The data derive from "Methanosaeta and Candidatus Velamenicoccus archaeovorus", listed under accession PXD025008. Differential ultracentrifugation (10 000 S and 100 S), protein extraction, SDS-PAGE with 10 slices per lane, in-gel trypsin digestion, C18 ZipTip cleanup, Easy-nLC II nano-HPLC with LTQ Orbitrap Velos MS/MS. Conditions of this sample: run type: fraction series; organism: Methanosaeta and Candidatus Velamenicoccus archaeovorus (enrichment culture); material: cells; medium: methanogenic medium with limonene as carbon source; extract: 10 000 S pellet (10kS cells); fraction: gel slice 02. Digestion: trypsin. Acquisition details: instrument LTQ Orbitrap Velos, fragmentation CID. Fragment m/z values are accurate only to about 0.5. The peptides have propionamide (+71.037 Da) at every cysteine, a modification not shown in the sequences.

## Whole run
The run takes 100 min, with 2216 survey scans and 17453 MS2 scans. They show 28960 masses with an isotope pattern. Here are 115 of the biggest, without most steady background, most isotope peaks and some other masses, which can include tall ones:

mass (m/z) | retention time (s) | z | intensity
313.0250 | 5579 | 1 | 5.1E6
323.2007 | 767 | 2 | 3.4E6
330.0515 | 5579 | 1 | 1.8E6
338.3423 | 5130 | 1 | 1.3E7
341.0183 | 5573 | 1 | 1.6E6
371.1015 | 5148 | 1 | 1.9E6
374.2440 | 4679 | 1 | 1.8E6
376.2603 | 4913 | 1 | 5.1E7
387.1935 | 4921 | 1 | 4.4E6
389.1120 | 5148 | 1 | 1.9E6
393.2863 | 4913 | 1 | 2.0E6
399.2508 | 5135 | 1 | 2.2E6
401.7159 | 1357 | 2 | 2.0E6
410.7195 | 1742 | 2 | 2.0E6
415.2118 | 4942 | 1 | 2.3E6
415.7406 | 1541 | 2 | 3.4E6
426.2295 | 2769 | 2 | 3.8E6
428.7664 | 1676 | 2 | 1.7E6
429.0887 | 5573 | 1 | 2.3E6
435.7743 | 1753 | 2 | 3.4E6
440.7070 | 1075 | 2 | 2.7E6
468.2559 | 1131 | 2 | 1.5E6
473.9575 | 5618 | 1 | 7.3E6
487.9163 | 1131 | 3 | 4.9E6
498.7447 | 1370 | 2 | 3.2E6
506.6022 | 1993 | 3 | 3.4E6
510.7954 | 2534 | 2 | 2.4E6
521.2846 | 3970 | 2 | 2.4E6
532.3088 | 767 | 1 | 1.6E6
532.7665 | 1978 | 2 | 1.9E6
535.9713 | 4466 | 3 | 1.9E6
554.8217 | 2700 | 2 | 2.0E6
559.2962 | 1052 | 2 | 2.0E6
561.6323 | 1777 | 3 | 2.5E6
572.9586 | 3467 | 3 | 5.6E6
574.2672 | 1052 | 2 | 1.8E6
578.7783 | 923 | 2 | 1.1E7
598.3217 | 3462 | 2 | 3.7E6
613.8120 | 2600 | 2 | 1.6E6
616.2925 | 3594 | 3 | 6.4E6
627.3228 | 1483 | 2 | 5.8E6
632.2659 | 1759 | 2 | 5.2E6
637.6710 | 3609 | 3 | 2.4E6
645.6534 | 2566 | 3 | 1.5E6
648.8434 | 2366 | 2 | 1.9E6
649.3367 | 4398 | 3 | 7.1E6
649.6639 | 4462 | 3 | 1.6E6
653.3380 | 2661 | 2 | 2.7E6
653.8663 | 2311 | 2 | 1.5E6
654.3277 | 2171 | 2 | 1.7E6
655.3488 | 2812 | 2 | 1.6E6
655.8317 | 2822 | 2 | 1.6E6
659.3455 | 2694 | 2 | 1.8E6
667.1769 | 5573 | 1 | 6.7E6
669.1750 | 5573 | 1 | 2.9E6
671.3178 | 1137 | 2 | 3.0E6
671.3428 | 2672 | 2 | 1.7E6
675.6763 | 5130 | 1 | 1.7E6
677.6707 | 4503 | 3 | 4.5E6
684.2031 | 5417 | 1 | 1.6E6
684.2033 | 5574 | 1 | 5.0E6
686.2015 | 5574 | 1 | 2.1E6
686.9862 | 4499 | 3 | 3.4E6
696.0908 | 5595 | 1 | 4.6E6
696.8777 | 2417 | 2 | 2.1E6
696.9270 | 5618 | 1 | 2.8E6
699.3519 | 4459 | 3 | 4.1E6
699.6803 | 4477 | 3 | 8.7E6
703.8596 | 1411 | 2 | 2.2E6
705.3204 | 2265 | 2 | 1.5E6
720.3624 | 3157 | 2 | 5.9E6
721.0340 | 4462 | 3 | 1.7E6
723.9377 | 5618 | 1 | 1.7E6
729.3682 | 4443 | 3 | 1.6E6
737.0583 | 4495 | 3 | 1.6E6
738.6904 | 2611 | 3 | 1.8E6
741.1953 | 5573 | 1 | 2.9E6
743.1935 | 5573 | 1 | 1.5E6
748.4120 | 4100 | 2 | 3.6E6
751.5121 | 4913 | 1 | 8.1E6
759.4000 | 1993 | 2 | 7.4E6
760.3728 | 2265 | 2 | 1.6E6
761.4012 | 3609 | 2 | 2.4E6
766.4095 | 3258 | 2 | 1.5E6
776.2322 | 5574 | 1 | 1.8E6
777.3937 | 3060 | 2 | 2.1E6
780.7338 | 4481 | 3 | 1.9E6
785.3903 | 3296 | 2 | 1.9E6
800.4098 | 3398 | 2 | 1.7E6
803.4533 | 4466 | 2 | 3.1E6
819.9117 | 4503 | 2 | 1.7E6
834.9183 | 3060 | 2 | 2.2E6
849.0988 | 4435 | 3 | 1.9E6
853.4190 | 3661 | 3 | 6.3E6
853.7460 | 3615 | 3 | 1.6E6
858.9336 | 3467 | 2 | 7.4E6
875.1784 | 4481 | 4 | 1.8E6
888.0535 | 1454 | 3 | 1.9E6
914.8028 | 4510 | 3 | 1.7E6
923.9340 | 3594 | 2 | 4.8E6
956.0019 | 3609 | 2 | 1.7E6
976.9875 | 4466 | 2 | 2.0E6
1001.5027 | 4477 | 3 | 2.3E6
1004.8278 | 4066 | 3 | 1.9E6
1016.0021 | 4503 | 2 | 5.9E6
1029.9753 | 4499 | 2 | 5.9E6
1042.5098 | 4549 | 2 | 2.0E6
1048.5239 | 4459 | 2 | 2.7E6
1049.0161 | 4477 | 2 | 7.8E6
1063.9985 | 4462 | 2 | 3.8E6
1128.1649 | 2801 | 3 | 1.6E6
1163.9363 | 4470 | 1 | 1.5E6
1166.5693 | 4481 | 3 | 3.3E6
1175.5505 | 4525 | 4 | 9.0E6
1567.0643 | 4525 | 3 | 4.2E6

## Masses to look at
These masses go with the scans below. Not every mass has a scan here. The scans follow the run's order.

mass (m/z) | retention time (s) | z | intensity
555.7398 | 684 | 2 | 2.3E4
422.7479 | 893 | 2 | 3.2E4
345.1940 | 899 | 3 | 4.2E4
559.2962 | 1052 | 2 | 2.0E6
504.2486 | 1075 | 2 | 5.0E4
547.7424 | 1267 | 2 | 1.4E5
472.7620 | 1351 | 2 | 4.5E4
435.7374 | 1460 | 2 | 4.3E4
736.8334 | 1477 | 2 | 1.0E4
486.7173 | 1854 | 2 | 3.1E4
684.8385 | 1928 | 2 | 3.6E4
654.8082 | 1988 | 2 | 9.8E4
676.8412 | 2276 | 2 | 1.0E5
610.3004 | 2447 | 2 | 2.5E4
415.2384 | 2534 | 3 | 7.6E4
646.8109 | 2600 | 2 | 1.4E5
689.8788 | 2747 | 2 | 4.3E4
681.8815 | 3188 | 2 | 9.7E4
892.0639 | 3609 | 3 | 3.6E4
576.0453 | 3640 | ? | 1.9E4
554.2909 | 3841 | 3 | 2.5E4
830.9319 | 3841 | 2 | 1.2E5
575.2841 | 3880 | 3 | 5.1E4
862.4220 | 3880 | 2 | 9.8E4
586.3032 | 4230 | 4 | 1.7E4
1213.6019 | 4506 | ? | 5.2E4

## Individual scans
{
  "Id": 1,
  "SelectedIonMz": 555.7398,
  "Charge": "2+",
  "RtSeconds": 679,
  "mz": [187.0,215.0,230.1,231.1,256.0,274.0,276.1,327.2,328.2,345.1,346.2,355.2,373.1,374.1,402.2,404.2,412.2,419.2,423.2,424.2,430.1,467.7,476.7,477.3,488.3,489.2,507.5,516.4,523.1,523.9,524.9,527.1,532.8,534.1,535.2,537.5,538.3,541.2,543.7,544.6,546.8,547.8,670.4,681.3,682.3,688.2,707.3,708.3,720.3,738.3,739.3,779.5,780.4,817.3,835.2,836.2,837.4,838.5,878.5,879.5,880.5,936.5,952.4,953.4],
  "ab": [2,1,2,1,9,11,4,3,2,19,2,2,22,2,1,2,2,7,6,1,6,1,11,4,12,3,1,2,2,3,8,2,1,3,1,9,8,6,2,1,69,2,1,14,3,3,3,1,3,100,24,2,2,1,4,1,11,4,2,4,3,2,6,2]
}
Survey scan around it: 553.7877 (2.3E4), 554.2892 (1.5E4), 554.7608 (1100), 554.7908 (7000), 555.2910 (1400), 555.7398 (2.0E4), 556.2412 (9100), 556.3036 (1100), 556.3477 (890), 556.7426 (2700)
Rank 1: GTDVGEEM[+15.9949]TR
Confidence: firm
Matched peaks: 256.0: b_3-H2O, 274.0: b_3, 276.1: y_2, 345.1: a_4, 373.1: b_4, 374.1: b_4 isotope, 412.2: b_5-H2O, 419.2: y_7++, 423.2: y_3, 424.2: y_3 isotope, 430.1: b_5, 476.7: y_8++, 534.1: y_4-H2O, 541.2: b_6-H2O, 546.8: prec-H2O++, 681.3: y_5, 682.3: y_5 isotope, 688.2: b_7, 720.3: y_6-H2O, 738.3: y_6, 739.3: y_6 isotope, 835.2: b_8, 836.2: b_8 isotope, 837.4: y_7, 838.5: y_7 isotope, 952.4: y_8, 953.4: y_8 isotope

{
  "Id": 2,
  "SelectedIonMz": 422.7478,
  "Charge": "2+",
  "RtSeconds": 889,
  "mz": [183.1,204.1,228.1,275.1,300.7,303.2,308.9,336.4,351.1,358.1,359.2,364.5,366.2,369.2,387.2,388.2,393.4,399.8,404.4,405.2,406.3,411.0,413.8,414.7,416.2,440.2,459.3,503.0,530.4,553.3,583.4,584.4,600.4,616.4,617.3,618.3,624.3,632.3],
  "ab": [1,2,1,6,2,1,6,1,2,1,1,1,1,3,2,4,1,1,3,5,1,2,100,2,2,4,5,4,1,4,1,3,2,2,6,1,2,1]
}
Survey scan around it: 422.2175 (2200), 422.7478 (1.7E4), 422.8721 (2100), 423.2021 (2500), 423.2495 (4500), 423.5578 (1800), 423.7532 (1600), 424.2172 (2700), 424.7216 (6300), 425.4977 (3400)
Rank 1: QVSAALAGK
Confidence: firm
Matched peaks: 275.1: y_3, 369.2: b_4-NH3, 388.2: y_4, 413.8: prec-H2O++, 440.2: b_5-NH3, 459.3: y_5, 553.3: b_6-NH3, 617.3: y_7, 618.3: y_7 isotope, 624.3: b_7-NH3

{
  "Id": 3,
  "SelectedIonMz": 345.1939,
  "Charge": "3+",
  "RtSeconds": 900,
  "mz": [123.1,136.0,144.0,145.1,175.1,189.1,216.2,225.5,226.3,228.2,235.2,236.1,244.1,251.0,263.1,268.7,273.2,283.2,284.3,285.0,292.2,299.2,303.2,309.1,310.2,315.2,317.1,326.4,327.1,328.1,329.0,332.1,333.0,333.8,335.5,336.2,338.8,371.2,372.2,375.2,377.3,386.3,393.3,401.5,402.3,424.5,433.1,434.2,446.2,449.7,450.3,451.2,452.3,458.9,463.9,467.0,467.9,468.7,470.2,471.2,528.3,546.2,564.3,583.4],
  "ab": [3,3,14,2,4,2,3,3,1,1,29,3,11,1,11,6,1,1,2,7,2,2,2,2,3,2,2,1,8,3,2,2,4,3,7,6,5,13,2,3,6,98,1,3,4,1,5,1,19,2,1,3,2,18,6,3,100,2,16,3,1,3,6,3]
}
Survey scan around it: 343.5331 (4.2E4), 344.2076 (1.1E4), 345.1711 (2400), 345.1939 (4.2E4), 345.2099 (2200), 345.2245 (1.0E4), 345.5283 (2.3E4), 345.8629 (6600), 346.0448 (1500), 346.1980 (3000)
Rank 1: VYSTIVSHK
Confidence: firm
Matched peaks: 136.0: imm Y, 235.2: a_2, 263.1: b_2, 284.3: y_2, 292.2: y_5++, 371.2: y_3, 372.2: y_3 isotope, 386.3: y_7++, 451.2: b_4, 458.9: y_8-H2O++, 467.9: y_8++, 470.2: y_4, 471.2: y_4 isotope, 564.3: b_5, 583.4: y_5

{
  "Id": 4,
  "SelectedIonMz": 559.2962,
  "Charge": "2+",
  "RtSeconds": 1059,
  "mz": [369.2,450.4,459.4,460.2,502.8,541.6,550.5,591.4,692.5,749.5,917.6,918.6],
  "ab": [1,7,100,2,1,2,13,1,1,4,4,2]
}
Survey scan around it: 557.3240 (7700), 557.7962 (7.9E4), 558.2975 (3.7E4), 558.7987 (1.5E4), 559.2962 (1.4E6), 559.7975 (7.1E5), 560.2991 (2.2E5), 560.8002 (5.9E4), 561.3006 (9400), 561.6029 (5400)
Rank 1: LSPAGTSTVER
Confidence: firm
Matched peaks: 369.2: b_4, 450.4: y_9-H2O++, 459.4: y_9++, 550.5: prec-H2O++, 749.5: y_7, 917.6: y_9, 918.6: y_9 isotope

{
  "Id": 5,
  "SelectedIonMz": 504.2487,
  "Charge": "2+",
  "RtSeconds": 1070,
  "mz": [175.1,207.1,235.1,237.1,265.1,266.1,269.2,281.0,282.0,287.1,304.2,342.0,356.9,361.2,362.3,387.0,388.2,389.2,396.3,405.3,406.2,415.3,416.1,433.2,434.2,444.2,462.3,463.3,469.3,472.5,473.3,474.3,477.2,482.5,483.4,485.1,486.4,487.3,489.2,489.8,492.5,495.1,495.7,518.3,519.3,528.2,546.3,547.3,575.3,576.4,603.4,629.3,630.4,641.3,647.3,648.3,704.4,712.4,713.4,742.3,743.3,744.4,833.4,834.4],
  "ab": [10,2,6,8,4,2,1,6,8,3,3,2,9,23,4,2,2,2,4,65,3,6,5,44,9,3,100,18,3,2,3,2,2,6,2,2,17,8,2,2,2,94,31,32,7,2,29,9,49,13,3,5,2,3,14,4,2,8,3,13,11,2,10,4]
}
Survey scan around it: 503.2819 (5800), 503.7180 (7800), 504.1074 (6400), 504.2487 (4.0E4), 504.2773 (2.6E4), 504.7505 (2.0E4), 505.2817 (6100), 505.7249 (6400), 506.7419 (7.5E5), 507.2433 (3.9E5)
Rank 1: [-17.0265]-QSPHITGER
Confidence: firm
Matched peaks: 175.1: y_1, 287.1: y_2-NH3, 304.2: y_2, 356.9: y_6++, 361.2: y_3, 362.3: y_3 isotope, 405.3: y_7++, 415.3: b_4-H2O, 433.2: b_4, 434.2: b_4 isotope, 444.2: y_4-H2O, 462.3: y_4, 463.3: y_4 isotope, 495.1: prec-H2O++, 546.3: b_5, 547.3: b_5 isotope, 575.3: y_5, 576.4: y_5 isotope, 629.3: b_6-H2O, 647.3: b_6, 648.3: b_6 isotope, 704.4: b_7, 712.4: y_6, 713.4: y_6 isotope, 833.4: b_8, 834.4: b_8 isotope

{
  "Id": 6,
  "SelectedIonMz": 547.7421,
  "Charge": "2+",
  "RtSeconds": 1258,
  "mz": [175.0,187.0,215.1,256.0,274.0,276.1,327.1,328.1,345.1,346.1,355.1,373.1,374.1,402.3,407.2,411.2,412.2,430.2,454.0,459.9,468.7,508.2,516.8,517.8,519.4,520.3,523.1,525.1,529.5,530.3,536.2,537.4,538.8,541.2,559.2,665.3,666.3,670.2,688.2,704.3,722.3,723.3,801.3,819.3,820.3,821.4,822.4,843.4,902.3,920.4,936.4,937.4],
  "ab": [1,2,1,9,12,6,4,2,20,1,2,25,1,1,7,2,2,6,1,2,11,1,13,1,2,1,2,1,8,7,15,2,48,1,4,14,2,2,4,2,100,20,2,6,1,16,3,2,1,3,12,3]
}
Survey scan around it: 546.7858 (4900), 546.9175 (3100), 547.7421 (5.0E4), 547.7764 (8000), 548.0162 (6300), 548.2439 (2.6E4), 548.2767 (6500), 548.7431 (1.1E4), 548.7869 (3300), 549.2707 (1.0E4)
Compared with scan 1, the neutral mass is about 16.00 Da lighter. The peaks in common include scan 1's b_3, b_4, b_5, b_7 and y_2. Moved by the same mass: that scan's b_8 to 819.3, y_3 to 407.2, y_5 to 665.3, y_6 to 722.3, y_7 to 821.4.
Rank 1: GTDVGEEMTR
Confidence: firm
Matched peaks: 256.0: b_3-H2O, 274.0: b_3, 276.1: y_2, 345.1: a_4, 373.1: b_4, 374.1: b_4 isotope, 407.2: y_3, 412.2: b_5-H2O, 430.2: b_5, 468.7: y_8++, 536.2: y_4, 537.4: y_4 isotope, 538.8: prec-H2O++, 559.2: b_6, 665.3: y_5, 666.3: y_5 isotope, 670.2: b_7-H2O, 688.2: b_7, 704.3: y_6-H2O, 722.3: y_6, 723.3: y_6 isotope, 801.3: b_8-H2O, 819.3: b_8, 820.3: b_8 isotope, 821.4: y_7, 822.4: y_7 isotope, 920.4: b_9, 936.4: y_8, 937.4: y_8 isotope

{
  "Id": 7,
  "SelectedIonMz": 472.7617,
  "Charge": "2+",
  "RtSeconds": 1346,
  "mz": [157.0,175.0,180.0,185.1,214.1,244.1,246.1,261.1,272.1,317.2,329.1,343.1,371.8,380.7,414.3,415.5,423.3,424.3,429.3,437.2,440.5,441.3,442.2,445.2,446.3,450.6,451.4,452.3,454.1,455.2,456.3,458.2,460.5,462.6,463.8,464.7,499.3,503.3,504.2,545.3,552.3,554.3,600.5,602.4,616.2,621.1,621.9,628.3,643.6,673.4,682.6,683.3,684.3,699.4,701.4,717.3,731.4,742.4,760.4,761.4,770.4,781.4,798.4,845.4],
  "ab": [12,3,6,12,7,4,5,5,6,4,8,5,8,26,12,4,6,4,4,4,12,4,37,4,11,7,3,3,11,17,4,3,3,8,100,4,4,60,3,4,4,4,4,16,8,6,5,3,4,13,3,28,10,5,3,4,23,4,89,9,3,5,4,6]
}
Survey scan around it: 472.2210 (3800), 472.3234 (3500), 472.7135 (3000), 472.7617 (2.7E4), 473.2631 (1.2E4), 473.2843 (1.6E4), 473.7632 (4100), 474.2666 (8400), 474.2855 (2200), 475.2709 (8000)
Rank 1: AISGLGEAAR
Confidence: firm
Matched peaks: 157.0: y_1-H2O or a_2, 175.0: y_1, 185.1: b_2, 244.1: a_3, 246.1: y_2, 272.1: b_3, 317.2: y_3, 329.1: b_4, 371.8: y_8-H2O++, 380.7: y_8++, 414.3: a_5, 437.2: y_9++, 442.2: b_5, 446.3: y_4, 463.8: prec-H2O++, 499.3: b_6, 503.3: y_5, 504.2: y_5 isotope, 616.2: y_6, 628.3: b_7, 673.4: y_7, 699.4: b_8, 760.4: y_8, 761.4: y_8 isotope, 770.4: b_9

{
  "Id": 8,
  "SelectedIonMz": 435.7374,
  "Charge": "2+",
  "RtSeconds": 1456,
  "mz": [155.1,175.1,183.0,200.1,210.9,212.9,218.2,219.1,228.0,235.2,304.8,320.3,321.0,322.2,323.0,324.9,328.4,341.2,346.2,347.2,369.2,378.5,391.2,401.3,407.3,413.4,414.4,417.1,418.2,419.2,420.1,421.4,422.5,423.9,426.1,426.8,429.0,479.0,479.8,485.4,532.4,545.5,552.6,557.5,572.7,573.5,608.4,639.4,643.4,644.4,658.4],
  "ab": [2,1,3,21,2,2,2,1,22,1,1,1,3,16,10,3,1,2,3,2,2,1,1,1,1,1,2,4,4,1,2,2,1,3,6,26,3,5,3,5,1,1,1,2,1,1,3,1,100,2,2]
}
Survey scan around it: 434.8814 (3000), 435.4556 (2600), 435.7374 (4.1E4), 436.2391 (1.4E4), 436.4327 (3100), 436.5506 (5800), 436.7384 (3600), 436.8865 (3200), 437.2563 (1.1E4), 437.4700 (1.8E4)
Rank 1: NIPEEIR
Confidence: good
Matched peaks: 200.1: a_2, 228.0: b_2, 322.2: y_5++, 324.9: b_3, 417.1: y_3, 426.1: a_4, 426.8: prec-H2O++, 643.4: y_5, 644.4: y_5 isotope

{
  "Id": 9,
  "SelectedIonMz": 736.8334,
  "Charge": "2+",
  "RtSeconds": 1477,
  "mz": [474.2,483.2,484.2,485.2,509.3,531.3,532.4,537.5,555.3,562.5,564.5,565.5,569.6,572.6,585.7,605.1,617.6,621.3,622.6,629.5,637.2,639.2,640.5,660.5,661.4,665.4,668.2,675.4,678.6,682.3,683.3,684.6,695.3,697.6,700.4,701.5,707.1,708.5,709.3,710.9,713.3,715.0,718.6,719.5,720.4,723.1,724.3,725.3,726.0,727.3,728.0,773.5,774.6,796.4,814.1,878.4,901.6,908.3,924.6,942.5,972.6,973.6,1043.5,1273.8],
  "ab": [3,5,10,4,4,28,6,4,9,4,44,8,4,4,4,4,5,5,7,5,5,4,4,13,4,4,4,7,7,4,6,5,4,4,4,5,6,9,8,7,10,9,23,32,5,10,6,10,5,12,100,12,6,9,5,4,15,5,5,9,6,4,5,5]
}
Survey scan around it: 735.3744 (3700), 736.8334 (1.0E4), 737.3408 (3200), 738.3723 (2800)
Rank 1: QADDAAQLEGPRDS
Confidence: firm
Matched peaks: 483.2: b_5-H2O, 484.2: b_5-NH3, 485.2: b_5-NH3 isotope, 531.3: y_5, 532.4: y_5 isotope, 555.3: b_6-NH3, 660.5: y_6, 661.4: y_6 isotope, 683.3: b_7-NH3, 700.4: b_7, 728.0: prec-H2O++, 773.5: y_7, 774.6: y_7 isotope, 796.4: b_8-NH3, 901.6: y_8, 924.6: b_9-H2O, 942.5: b_9, 972.6: y_9, 973.6: y_9 isotope, 1043.5: y_10

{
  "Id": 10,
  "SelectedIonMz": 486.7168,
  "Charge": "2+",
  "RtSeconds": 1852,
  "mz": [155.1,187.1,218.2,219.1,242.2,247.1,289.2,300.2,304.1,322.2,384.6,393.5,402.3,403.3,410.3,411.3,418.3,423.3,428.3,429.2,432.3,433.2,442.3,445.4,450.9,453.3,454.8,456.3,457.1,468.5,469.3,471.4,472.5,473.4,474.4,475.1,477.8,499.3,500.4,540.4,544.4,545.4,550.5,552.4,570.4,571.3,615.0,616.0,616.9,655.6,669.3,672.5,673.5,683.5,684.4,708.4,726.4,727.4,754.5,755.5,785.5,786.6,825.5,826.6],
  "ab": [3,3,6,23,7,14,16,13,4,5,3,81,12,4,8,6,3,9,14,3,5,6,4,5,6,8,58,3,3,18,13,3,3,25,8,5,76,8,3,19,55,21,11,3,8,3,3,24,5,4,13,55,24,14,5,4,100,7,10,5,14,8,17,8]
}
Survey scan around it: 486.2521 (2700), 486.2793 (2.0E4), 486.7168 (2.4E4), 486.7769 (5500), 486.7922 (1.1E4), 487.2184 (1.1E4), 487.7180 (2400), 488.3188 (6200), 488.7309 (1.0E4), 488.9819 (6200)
Rank 1: M[+15.9949]VGESMFR
Confidence: firm
Matched peaks: 219.1: a_2, 247.1: b_2, 304.1: b_3, 322.2: y_2, 433.2: b_4, 453.3: y_3, 477.8: prec-H2O++, 540.4: y_4, 669.3: y_5, 708.4: y_6-H2O, 726.4: y_6, 727.4: y_6 isotope, 825.5: y_7, 826.6: y_7 isotope

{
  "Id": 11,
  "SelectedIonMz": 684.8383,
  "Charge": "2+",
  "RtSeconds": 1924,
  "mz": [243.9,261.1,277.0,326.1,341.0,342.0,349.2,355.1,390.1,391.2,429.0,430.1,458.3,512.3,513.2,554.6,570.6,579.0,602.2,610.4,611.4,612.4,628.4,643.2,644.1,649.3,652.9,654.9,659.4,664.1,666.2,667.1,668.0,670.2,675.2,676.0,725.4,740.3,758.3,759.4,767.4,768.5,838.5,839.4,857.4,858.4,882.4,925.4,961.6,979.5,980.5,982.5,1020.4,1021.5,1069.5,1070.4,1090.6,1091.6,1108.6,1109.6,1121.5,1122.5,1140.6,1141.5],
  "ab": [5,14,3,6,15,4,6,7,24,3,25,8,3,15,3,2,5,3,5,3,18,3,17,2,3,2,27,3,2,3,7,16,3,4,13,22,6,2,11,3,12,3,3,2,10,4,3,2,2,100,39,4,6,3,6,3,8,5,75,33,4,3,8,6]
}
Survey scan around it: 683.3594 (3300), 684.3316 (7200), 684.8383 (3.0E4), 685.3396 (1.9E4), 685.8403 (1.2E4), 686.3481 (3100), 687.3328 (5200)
Rank 1: LM[+15.9949]EPDGVVYTTK
Confidence: firm
Matched peaks: 261.1: b_2, 349.2: y_3, 390.1: b_3, 391.2: b_3 isotope, 512.3: y_4, 513.2: y_4 isotope, 602.2: b_5, 611.4: y_5, 612.4: y_5 isotope, 628.4: y_11++, 659.4: b_6, 676.0: prec-H2O++, 740.3: b_7-H2O, 758.3: b_7, 759.4: b_7 isotope, 767.4: y_7, 768.5: y_7 isotope, 857.4: b_8, 858.4: b_8 isotope, 882.4: y_8, 979.5: y_9, 980.5: y_9 isotope, 1020.4: b_9, 1021.5: b_9 isotope, 1090.6: y_10-H2O, 1108.6: y_10, 1109.6: y_10 isotope, 1121.5: b_10, 1122.5: b_10 isotope

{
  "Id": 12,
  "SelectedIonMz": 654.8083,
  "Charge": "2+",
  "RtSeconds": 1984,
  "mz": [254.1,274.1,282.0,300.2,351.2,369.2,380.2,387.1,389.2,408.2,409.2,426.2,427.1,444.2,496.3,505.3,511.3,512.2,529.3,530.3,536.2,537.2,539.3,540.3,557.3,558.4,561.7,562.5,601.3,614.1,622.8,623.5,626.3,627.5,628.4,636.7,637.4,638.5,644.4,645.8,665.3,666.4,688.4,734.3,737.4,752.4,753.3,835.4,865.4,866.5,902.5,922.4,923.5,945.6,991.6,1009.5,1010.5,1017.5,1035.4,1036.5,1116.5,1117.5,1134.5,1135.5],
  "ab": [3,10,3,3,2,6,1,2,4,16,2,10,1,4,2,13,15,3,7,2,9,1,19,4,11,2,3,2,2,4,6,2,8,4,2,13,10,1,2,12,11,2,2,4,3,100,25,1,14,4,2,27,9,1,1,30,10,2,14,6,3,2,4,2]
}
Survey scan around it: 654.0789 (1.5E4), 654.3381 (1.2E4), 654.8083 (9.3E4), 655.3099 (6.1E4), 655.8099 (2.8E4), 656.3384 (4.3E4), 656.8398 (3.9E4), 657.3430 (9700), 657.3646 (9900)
Rank 1: EGISGISEM[+15.9949]DVR
Confidence: firm
Matched peaks: 274.1: y_2, 300.2: b_3, 369.2: b_4-H2O, 387.1: b_4, 389.2: y_3, 426.2: b_5-H2O, 427.1: b_5-H2O isotope, 444.2: b_5, 505.3: y_9++, 529.3: a_6, 536.2: y_4, 537.2: y_4 isotope, 539.3: b_6-H2O, 557.3: b_6, 558.4: b_6 isotope, 561.7: y_10++, 626.3: b_7-H2O, 627.5: b_7-H2O isotope, 644.4: b_7, 645.8: prec-H2O++, 665.3: y_5, 666.4: y_5 isotope, 734.3: y_6-H2O, 752.4: y_6, 753.3: y_6 isotope, 865.4: y_7, 866.5: y_7 isotope, 902.5: b_9-H2O, 922.4: y_8, 923.5: y_8 isotope, 1009.5: y_9, 1010.5: y_9 isotope, 1017.5: b_10-H2O, 1035.4: b_10, 1036.5: b_10 isotope, 1116.5: b_11-H2O, 1134.5: b_11, 1135.5: b_11 isotope

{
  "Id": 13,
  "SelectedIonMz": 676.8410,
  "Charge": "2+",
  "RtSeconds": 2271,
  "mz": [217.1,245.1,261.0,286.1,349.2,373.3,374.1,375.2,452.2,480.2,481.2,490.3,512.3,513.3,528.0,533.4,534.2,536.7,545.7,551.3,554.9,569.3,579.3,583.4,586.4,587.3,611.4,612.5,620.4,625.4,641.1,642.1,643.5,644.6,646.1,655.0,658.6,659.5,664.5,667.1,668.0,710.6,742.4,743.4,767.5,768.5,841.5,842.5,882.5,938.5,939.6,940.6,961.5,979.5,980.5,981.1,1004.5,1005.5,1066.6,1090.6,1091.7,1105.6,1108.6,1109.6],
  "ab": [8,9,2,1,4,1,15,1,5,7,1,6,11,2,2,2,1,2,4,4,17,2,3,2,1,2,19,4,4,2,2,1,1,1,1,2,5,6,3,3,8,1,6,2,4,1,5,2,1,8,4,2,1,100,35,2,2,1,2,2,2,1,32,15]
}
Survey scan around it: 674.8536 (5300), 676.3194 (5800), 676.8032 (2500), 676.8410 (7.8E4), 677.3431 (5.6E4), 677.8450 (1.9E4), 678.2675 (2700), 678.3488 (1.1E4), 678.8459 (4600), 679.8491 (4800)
Against scan 11, the neutral mass is about 15.99 Da lighter. Recurring here: scan 11's y_3, y_4, y_5, y_7, y_9 and y_10. Shifted by that mass, divided by the ion's charge: that scan's b_2 to 245.1, b_3 to 374.1, b_7 to 742.4, b_8 to 841.5, y_11++ to 620.4.
Rank 1: LMEPDGVVYTTK
Confidence: firm
Matched peaks: 217.1: a_2, 245.1: b_2, 349.2: y_3, 374.1: b_3, 375.2: b_3 isotope, 490.3: y_9++, 512.3: y_4, 513.3: y_4 isotope, 554.9: y_10++, 611.4: y_5, 612.5: y_5 isotope, 620.4: y_11++, 668.0: prec-H2O++, 742.4: b_7, 743.4: b_7 isotope, 767.5: y_7, 768.5: y_7 isotope, 841.5: b_8, 842.5: b_8 isotope, 979.5: y_9, 980.5: y_9 isotope, 1108.6: y_10, 1109.6: y_10 isotope

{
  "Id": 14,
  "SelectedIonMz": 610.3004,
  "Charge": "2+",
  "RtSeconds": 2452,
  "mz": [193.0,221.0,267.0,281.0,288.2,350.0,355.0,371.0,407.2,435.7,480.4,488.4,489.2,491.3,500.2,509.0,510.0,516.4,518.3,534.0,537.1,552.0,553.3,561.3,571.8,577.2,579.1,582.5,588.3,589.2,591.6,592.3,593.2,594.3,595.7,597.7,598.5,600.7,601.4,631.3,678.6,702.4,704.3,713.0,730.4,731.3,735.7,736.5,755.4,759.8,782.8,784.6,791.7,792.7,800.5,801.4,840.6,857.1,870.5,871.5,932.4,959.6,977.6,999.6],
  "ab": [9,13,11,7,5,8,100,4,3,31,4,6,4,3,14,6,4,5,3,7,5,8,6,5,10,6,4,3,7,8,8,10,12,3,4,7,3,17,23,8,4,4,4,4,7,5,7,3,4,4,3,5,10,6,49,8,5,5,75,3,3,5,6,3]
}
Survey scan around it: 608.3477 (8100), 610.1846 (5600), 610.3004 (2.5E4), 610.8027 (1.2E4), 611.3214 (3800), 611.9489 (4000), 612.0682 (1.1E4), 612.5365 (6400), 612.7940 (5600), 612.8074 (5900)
Rank 1: GYEPAADLDIR
Confidence: firm
Matched peaks: 193.0: a_2, 221.0: b_2, 288.2: y_2, 350.0: b_3, 435.7: y_8++, 500.2: b_5-H2O or y_9++, 516.4: y_4, 518.3: b_5, 561.3: a_6, 589.2: b_6, 601.4: prec-H2O++, 631.3: y_5, 702.4: y_6, 704.3: b_7, 755.4: y_7-H2O, 870.5: y_8, 871.5: y_8 isotope, 932.4: b_9

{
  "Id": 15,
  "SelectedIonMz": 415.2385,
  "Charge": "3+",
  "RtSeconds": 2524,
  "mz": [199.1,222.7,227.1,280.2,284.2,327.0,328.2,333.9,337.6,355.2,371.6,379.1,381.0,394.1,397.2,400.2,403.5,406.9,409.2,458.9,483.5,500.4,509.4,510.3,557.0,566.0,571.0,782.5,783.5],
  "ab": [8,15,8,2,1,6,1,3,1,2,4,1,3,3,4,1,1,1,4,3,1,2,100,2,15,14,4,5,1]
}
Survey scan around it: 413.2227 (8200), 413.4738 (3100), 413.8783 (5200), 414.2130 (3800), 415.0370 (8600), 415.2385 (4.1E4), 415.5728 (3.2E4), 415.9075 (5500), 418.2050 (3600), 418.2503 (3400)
Rank 1: ILTELDDLRR
Confidence: firm
Matched peaks: 199.1: a_2, 222.7: y_3++, 227.1: b_2, 280.2: y_4++, 394.1: y_6++, 458.9: y_7++, 500.4: y_8-H2O++, 509.4: y_8++, 557.0: y_9-H2O++, 566.0: y_9++, 782.5: b_7-H2O, 783.5: b_7-H2O isotope

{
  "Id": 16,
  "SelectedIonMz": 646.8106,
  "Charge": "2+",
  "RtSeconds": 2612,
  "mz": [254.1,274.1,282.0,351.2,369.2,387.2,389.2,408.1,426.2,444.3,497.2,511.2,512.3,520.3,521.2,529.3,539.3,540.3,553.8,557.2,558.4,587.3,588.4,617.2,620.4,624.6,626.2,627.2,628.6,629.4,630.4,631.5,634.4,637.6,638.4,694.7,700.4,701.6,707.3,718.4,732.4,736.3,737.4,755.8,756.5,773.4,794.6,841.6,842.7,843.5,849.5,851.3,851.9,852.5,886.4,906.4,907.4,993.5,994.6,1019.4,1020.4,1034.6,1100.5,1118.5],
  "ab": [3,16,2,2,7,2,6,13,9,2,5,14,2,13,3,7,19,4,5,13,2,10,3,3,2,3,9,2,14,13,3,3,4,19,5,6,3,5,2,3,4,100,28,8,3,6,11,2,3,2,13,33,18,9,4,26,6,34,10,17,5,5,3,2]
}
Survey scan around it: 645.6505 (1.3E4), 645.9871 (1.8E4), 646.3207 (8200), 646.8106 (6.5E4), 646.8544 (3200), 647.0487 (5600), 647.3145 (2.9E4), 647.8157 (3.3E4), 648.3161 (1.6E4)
Relative to scan 12, this peptide measures about 16.00 Da lighter. Recurring here: scan 12's b_4, b_5, b_6, y_2 and y_3. Moved by the same mass: scan 12's b_10 to 1019.4, b_11 to 1118.5, y_4 to 520.3, y_6 to 736.3, y_7 to 849.5.
Rank 1: EGISGISEMDVR
Confidence: firm
Matched peaks: 274.1: y_2, 369.2: b_4-H2O, 387.2: b_4, 389.2: y_3, 426.2: b_5-H2O, 444.3: b_5, 497.2: y_9++, 520.3: y_4, 521.2: y_4 isotope, 529.3: a_6, 539.3: b_6-H2O, 540.3: b_6-H2O isotope, 553.8: y_10++, 557.2: b_6, 558.4: b_6 isotope, 637.6: prec-H2O++, 718.4: y_6-H2O, 736.3: y_6, 737.4: y_6 isotope, 773.4: b_8, 849.5: y_7, 886.4: b_9-H2O, 906.4: y_8, 907.4: y_8 isotope, 993.5: y_9, 994.6: y_9 isotope, 1019.4: b_10, 1020.4: b_10 isotope, 1100.5: b_11-H2O, 1118.5: b_11

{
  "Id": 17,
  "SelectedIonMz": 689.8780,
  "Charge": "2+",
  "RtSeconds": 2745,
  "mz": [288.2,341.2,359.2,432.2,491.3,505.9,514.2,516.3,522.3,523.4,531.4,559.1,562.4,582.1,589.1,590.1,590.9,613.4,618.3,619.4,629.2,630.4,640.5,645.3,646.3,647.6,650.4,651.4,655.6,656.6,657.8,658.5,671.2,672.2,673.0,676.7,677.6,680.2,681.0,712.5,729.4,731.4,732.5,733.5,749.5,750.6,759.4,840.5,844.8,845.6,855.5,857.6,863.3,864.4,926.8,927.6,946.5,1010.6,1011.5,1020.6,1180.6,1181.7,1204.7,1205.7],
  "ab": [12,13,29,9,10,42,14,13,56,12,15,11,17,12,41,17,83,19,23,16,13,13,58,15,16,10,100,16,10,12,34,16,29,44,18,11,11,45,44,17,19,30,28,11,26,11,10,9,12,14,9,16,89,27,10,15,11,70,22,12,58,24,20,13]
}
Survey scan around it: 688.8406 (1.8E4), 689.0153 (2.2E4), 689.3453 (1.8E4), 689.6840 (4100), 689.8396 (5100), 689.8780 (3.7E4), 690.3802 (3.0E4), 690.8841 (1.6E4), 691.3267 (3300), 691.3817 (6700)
Rank 1: VVGLM[+15.9949]NVQYAIR
Confidence: firm
Matched peaks: 288.2: y_2, 341.2: y_3-H2O or a_4, 359.2: y_3, 505.9: y_8++, 516.3: b_5, 522.3: y_4, 523.4: y_4 isotope, 562.4: y_9++, 590.9: y_10++, 613.4: b_6-NH3, 630.4: b_6, 640.5: y_11++, 650.4: y_5, 651.4: y_5 isotope, 712.5: b_7-NH3, 729.4: b_7, 749.5: y_6, 750.6: y_6 isotope, 840.5: b_8-NH3, 857.6: b_8, 863.3: y_7, 864.4: y_7 isotope, 1010.6: y_8, 1011.5: y_8 isotope, 1020.6: b_9, 1180.6: y_10, 1181.7: y_10 isotope, 1204.7: b_11, 1205.7: b_11 isotope

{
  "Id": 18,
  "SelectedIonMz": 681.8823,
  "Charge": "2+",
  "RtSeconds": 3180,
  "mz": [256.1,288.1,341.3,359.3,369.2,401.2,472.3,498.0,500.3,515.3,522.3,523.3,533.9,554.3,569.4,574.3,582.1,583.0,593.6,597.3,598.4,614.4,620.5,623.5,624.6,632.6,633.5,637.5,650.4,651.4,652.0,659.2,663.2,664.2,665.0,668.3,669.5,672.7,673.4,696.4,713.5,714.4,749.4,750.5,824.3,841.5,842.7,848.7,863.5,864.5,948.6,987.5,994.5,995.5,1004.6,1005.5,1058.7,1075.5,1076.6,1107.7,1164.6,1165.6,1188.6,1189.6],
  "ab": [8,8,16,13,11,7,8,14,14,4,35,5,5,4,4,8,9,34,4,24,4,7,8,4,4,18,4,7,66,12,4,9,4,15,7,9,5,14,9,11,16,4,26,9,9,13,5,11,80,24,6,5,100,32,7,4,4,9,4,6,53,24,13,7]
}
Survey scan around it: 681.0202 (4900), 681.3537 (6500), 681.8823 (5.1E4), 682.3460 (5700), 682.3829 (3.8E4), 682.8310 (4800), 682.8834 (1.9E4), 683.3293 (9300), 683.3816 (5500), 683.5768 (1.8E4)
Compared with scan 17, this peptide measures about 15.99 Da lighter. Shared peaks include that scan's y_2, y_3, y_4, y_5, y_6 and y_7. Moved by the same mass: scan 17's b_5 to 500.3, b_6 to 614.4, b_7 to 713.5, b_8 to 841.5, b_9 to 1004.6.
Rank 1: VVGLMNVQYAIR
Confidence: firm
Matched peaks: 256.1: b_3, 288.1: y_2, 341.3: a_4, 359.3: y_3, 369.2: b_4, 472.3: a_5, 498.0: y_8++, 500.3: b_5, 522.3: y_4, 523.3: y_4 isotope, 554.3: y_9++, 583.0: y_10++, 597.3: b_6-NH3, 598.4: b_6-NH3 isotope, 614.4: b_6, 632.6: y_11++, 650.4: y_5, 651.4: y_5 isotope, 672.7: prec-H2O++, 696.4: b_7-NH3, 713.5: b_7, 714.4: b_7 isotope, 749.4: y_6, 750.5: y_6 isotope, 841.5: b_8, 842.7: b_8 isotope, 863.5: y_7, 864.5: y_7 isotope, 987.5: b_9-NH3, 994.5: y_8, 995.5: y_8 isotope, 1004.6: b_9, 1005.5: b_9 isotope, 1075.5: b_10, 1076.6: b_10 isotope, 1107.7: y_9, 1164.6: y_10, 1165.6: y_10 isotope, 1188.6: b_11, 1189.6: b_11 isotope

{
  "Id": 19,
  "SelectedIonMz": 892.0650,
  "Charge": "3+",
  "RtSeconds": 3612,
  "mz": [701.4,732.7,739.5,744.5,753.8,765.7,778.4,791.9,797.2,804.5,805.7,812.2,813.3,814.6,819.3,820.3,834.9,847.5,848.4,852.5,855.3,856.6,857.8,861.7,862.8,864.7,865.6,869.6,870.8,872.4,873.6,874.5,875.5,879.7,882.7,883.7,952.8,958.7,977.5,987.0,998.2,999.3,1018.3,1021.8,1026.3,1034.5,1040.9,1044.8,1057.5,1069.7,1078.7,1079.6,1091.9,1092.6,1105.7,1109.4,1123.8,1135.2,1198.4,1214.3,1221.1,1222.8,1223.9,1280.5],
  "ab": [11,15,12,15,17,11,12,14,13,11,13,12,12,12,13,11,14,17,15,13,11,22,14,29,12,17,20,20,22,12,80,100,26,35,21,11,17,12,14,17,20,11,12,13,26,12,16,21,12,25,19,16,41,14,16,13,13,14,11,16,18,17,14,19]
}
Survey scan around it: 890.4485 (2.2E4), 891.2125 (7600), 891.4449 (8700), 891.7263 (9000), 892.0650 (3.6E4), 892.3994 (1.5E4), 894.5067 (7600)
Rank 1: none found

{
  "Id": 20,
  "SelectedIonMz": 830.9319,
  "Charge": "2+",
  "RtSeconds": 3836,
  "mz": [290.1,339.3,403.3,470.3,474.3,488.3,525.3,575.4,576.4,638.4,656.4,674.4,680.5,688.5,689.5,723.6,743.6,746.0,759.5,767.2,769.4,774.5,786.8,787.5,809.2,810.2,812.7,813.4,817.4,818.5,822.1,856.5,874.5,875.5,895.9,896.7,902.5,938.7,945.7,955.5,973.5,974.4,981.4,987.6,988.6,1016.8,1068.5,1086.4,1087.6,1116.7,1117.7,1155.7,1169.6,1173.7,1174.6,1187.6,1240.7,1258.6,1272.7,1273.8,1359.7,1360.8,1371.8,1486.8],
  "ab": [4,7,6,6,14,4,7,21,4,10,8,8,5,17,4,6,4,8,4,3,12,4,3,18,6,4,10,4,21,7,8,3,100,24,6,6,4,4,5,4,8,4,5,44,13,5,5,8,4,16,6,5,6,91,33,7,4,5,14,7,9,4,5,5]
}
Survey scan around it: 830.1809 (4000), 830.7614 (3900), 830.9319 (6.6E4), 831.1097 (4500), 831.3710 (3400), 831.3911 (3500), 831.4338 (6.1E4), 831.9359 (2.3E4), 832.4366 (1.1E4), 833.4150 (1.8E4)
Rank 1: IGMSVGEIGELTAIDR
Confidence: firm
Matched peaks: 290.1: y_2, 403.3: y_3, 470.3: b_5-H2O, 474.3: y_4, 488.3: b_5, 575.4: y_5, 576.4: y_5 isotope, 656.4: b_7-H2O, 674.4: b_7, 680.5: y_13++, 688.5: y_6, 689.5: y_6 isotope, 746.0: y_14++, 759.5: a_8, 769.4: b_8-H2O, 774.5: y_15++, 787.5: b_8, 817.4: y_7, 818.5: y_7 isotope, 822.1: prec-H2O++, 856.5: y_8-H2O, 874.5: y_8, 875.5: y_8 isotope, 955.5: b_10-H2O, 973.5: b_10, 974.4: b_10 isotope, 987.6: y_9, 988.6: y_9 isotope, 1068.5: b_11-H2O, 1116.7: y_10, 1117.7: y_10 isotope, 1155.7: y_11-H2O, 1169.6: b_12-H2O, 1173.7: y_11, 1174.6: y_11 isotope, 1187.6: b_12, 1240.7: b_13-H2O, 1258.6: b_13, 1272.7: y_12, 1273.8: y_12 isotope, 1359.7: y_13, 1360.8: y_13 isotope, 1371.8: b_14, 1486.8: b_15

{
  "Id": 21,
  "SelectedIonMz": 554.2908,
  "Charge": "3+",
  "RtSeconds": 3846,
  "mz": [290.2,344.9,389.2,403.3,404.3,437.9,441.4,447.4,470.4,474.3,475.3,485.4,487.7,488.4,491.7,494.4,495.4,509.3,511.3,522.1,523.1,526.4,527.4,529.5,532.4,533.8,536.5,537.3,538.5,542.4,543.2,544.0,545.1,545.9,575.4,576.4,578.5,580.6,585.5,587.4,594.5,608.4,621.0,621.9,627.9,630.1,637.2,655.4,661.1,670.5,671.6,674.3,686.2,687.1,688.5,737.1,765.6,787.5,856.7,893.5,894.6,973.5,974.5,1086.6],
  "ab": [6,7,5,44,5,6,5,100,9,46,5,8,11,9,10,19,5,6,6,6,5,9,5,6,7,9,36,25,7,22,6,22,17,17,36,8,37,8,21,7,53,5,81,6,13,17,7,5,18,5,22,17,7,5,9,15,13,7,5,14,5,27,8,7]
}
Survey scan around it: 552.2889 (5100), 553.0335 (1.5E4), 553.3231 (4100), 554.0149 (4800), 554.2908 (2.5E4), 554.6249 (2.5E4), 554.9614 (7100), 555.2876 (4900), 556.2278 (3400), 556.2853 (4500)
Same neutral mass as scan 20, at another charge and at about the same time. Recurring here: that scan's b_7, b_8, b_10, y_2, y_3, y_4, y_5 and y_6.
Rank 1: IGMSVGEIGELTAIDR
Confidence: firm
Matched peaks: 290.2: y_2, 344.9: y_6++, 389.2: b_4, 403.3: y_3, 404.3: y_3 isotope, 437.9: y_8++, 470.4: b_5-H2O, 474.3: y_4, 475.3: y_4 isotope, 485.4: y_9-H2O++, 487.7: b_10++, 488.4: b_5, 494.4: y_9++, 544.0: b_11++, 575.4: y_5, 576.4: y_5 isotope, 578.5: y_11-H2O++, 585.5: b_12-H2O++, 587.4: y_11++, 594.5: b_12++, 621.0: b_13-H2O++, 627.9: y_12-H2O++, 630.1: b_13++, 670.5: y_6-H2O, 671.6: y_13-H2O++, 674.3: b_7, 688.5: y_6, 737.1: y_14-H2O++, 765.6: y_15-H2O++, 787.5: b_8, 973.5: b_10, 974.5: b_10 isotope, 1086.6: b_11

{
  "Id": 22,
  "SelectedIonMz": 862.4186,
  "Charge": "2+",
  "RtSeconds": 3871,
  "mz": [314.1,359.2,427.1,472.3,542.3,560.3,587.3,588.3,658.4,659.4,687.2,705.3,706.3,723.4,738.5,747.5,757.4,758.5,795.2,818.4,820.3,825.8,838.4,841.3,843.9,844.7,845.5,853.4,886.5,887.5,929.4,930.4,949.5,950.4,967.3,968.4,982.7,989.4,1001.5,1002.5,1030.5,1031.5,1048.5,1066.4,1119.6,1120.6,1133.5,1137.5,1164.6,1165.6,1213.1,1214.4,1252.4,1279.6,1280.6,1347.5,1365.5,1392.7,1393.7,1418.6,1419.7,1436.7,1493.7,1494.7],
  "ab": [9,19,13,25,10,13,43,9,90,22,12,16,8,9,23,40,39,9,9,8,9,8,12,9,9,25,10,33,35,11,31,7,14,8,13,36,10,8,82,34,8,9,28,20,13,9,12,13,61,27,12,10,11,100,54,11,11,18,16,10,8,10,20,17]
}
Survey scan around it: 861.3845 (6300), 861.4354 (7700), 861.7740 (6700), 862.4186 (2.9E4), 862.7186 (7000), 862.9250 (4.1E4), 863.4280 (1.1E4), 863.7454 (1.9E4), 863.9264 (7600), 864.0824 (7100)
Rank 1: TETIDYDEVADLALR
Confidence: firm
Matched peaks: 314.1: b_3-H2O, 359.2: y_3, 472.3: y_4, 542.3: b_5-H2O, 560.3: b_5, 587.3: y_5, 588.3: y_5 isotope, 658.4: y_6, 659.4: y_6 isotope, 705.3: b_6-H2O, 723.4: b_6, 738.5: y_13-H2O++, 747.5: y_13++, 757.4: y_7, 758.5: y_7 isotope, 820.3: b_7-H2O, 838.4: b_7, 853.4: prec-H2O++, 886.5: y_8, 887.5: y_8 isotope, 967.3: b_8, 1001.5: y_9, 1002.5: y_9 isotope, 1048.5: b_9-H2O, 1066.4: b_9, 1137.5: b_10, 1164.6: y_10, 1165.6: y_10 isotope, 1252.4: b_11, 1279.6: y_11, 1280.6: y_11 isotope, 1347.5: b_12-H2O, 1365.5: b_12, 1392.7: y_12, 1393.7: y_12 isotope, 1418.6: b_13-H2O, 1419.7: b_13-H2O isotope, 1436.7: b_13, 1493.7: y_13, 1494.7: y_13 isotope

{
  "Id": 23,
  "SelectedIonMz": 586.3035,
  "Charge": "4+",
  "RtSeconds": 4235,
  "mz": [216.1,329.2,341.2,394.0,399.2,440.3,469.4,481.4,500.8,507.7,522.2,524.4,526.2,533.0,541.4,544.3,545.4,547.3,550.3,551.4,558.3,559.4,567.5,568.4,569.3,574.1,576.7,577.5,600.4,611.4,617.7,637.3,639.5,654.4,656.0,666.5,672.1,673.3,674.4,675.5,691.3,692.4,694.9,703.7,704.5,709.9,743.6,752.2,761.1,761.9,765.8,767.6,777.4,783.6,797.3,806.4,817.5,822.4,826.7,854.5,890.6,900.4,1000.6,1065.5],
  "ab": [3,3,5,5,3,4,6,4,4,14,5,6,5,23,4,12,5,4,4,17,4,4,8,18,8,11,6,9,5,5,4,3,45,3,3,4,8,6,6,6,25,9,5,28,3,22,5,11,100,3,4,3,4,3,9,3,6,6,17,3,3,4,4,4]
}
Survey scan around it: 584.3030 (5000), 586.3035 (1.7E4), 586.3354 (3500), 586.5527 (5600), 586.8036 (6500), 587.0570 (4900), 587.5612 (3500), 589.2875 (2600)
Rank 1: SQLSQFMDQVNPLAELTHKR
Confidence: firm
Matched peaks: 216.1: b_2, 329.2: b_3, 399.2: b_4-NH3, 440.3: y_3, 507.7: y_13+++, 533.0: y_9++, 541.4: y_4, 544.3: b_5, 545.4: b_5 isotope, 551.4: y_14+++, 574.1: b_10-H2O++, 639.5: y_11++, 654.4: y_5, 672.1: y_17+++, 691.3: b_6, 692.4: b_6 isotope, 703.7: y_12++, 709.9: y_18+++, 761.1: y_13++, 783.6: y_6, 822.4: b_7, 826.7: y_14++, 854.5: y_7, 1065.5: b_9

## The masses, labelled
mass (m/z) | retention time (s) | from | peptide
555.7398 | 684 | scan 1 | GTDVGEEM[+15.9949]TR
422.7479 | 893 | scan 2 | QVSAALAGK
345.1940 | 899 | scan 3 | VYSTIVSHK
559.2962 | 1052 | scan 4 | LSPAGTSTVER
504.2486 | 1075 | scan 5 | [-17.0265]-QSPHITGER
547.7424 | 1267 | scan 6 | GTDVGEEMTR
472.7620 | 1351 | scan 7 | AISGLGEAAR
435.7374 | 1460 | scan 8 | NIPEEIR
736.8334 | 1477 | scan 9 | QADDAAQLEGPRDS
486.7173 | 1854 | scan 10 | M[+15.9949]VGESMFR
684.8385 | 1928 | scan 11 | LM[+15.9949]EPDGVVYTTK
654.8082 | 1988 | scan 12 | EGISGISEM[+15.9949]DVR
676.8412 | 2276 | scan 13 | LMEPDGVVYTTK
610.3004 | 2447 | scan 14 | GYEPAADLDIR
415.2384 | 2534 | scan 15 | ILTELDDLRR
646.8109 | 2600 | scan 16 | EGISGISEMDVR
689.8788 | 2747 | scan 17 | VVGLM[+15.9949]NVQYAIR
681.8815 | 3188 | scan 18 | VVGLMNVQYAIR
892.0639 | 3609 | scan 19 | unknown
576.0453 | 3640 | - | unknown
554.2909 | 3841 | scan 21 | IGMSVGEIGELTAIDR
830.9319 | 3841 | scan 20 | IGMSVGEIGELTAIDR
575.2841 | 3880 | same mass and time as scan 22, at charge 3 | TETIDYDEVADLALR
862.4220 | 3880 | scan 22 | TETIDYDEVADLALR
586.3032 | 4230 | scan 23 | SQLSQFMDQVNPLAELTHKR
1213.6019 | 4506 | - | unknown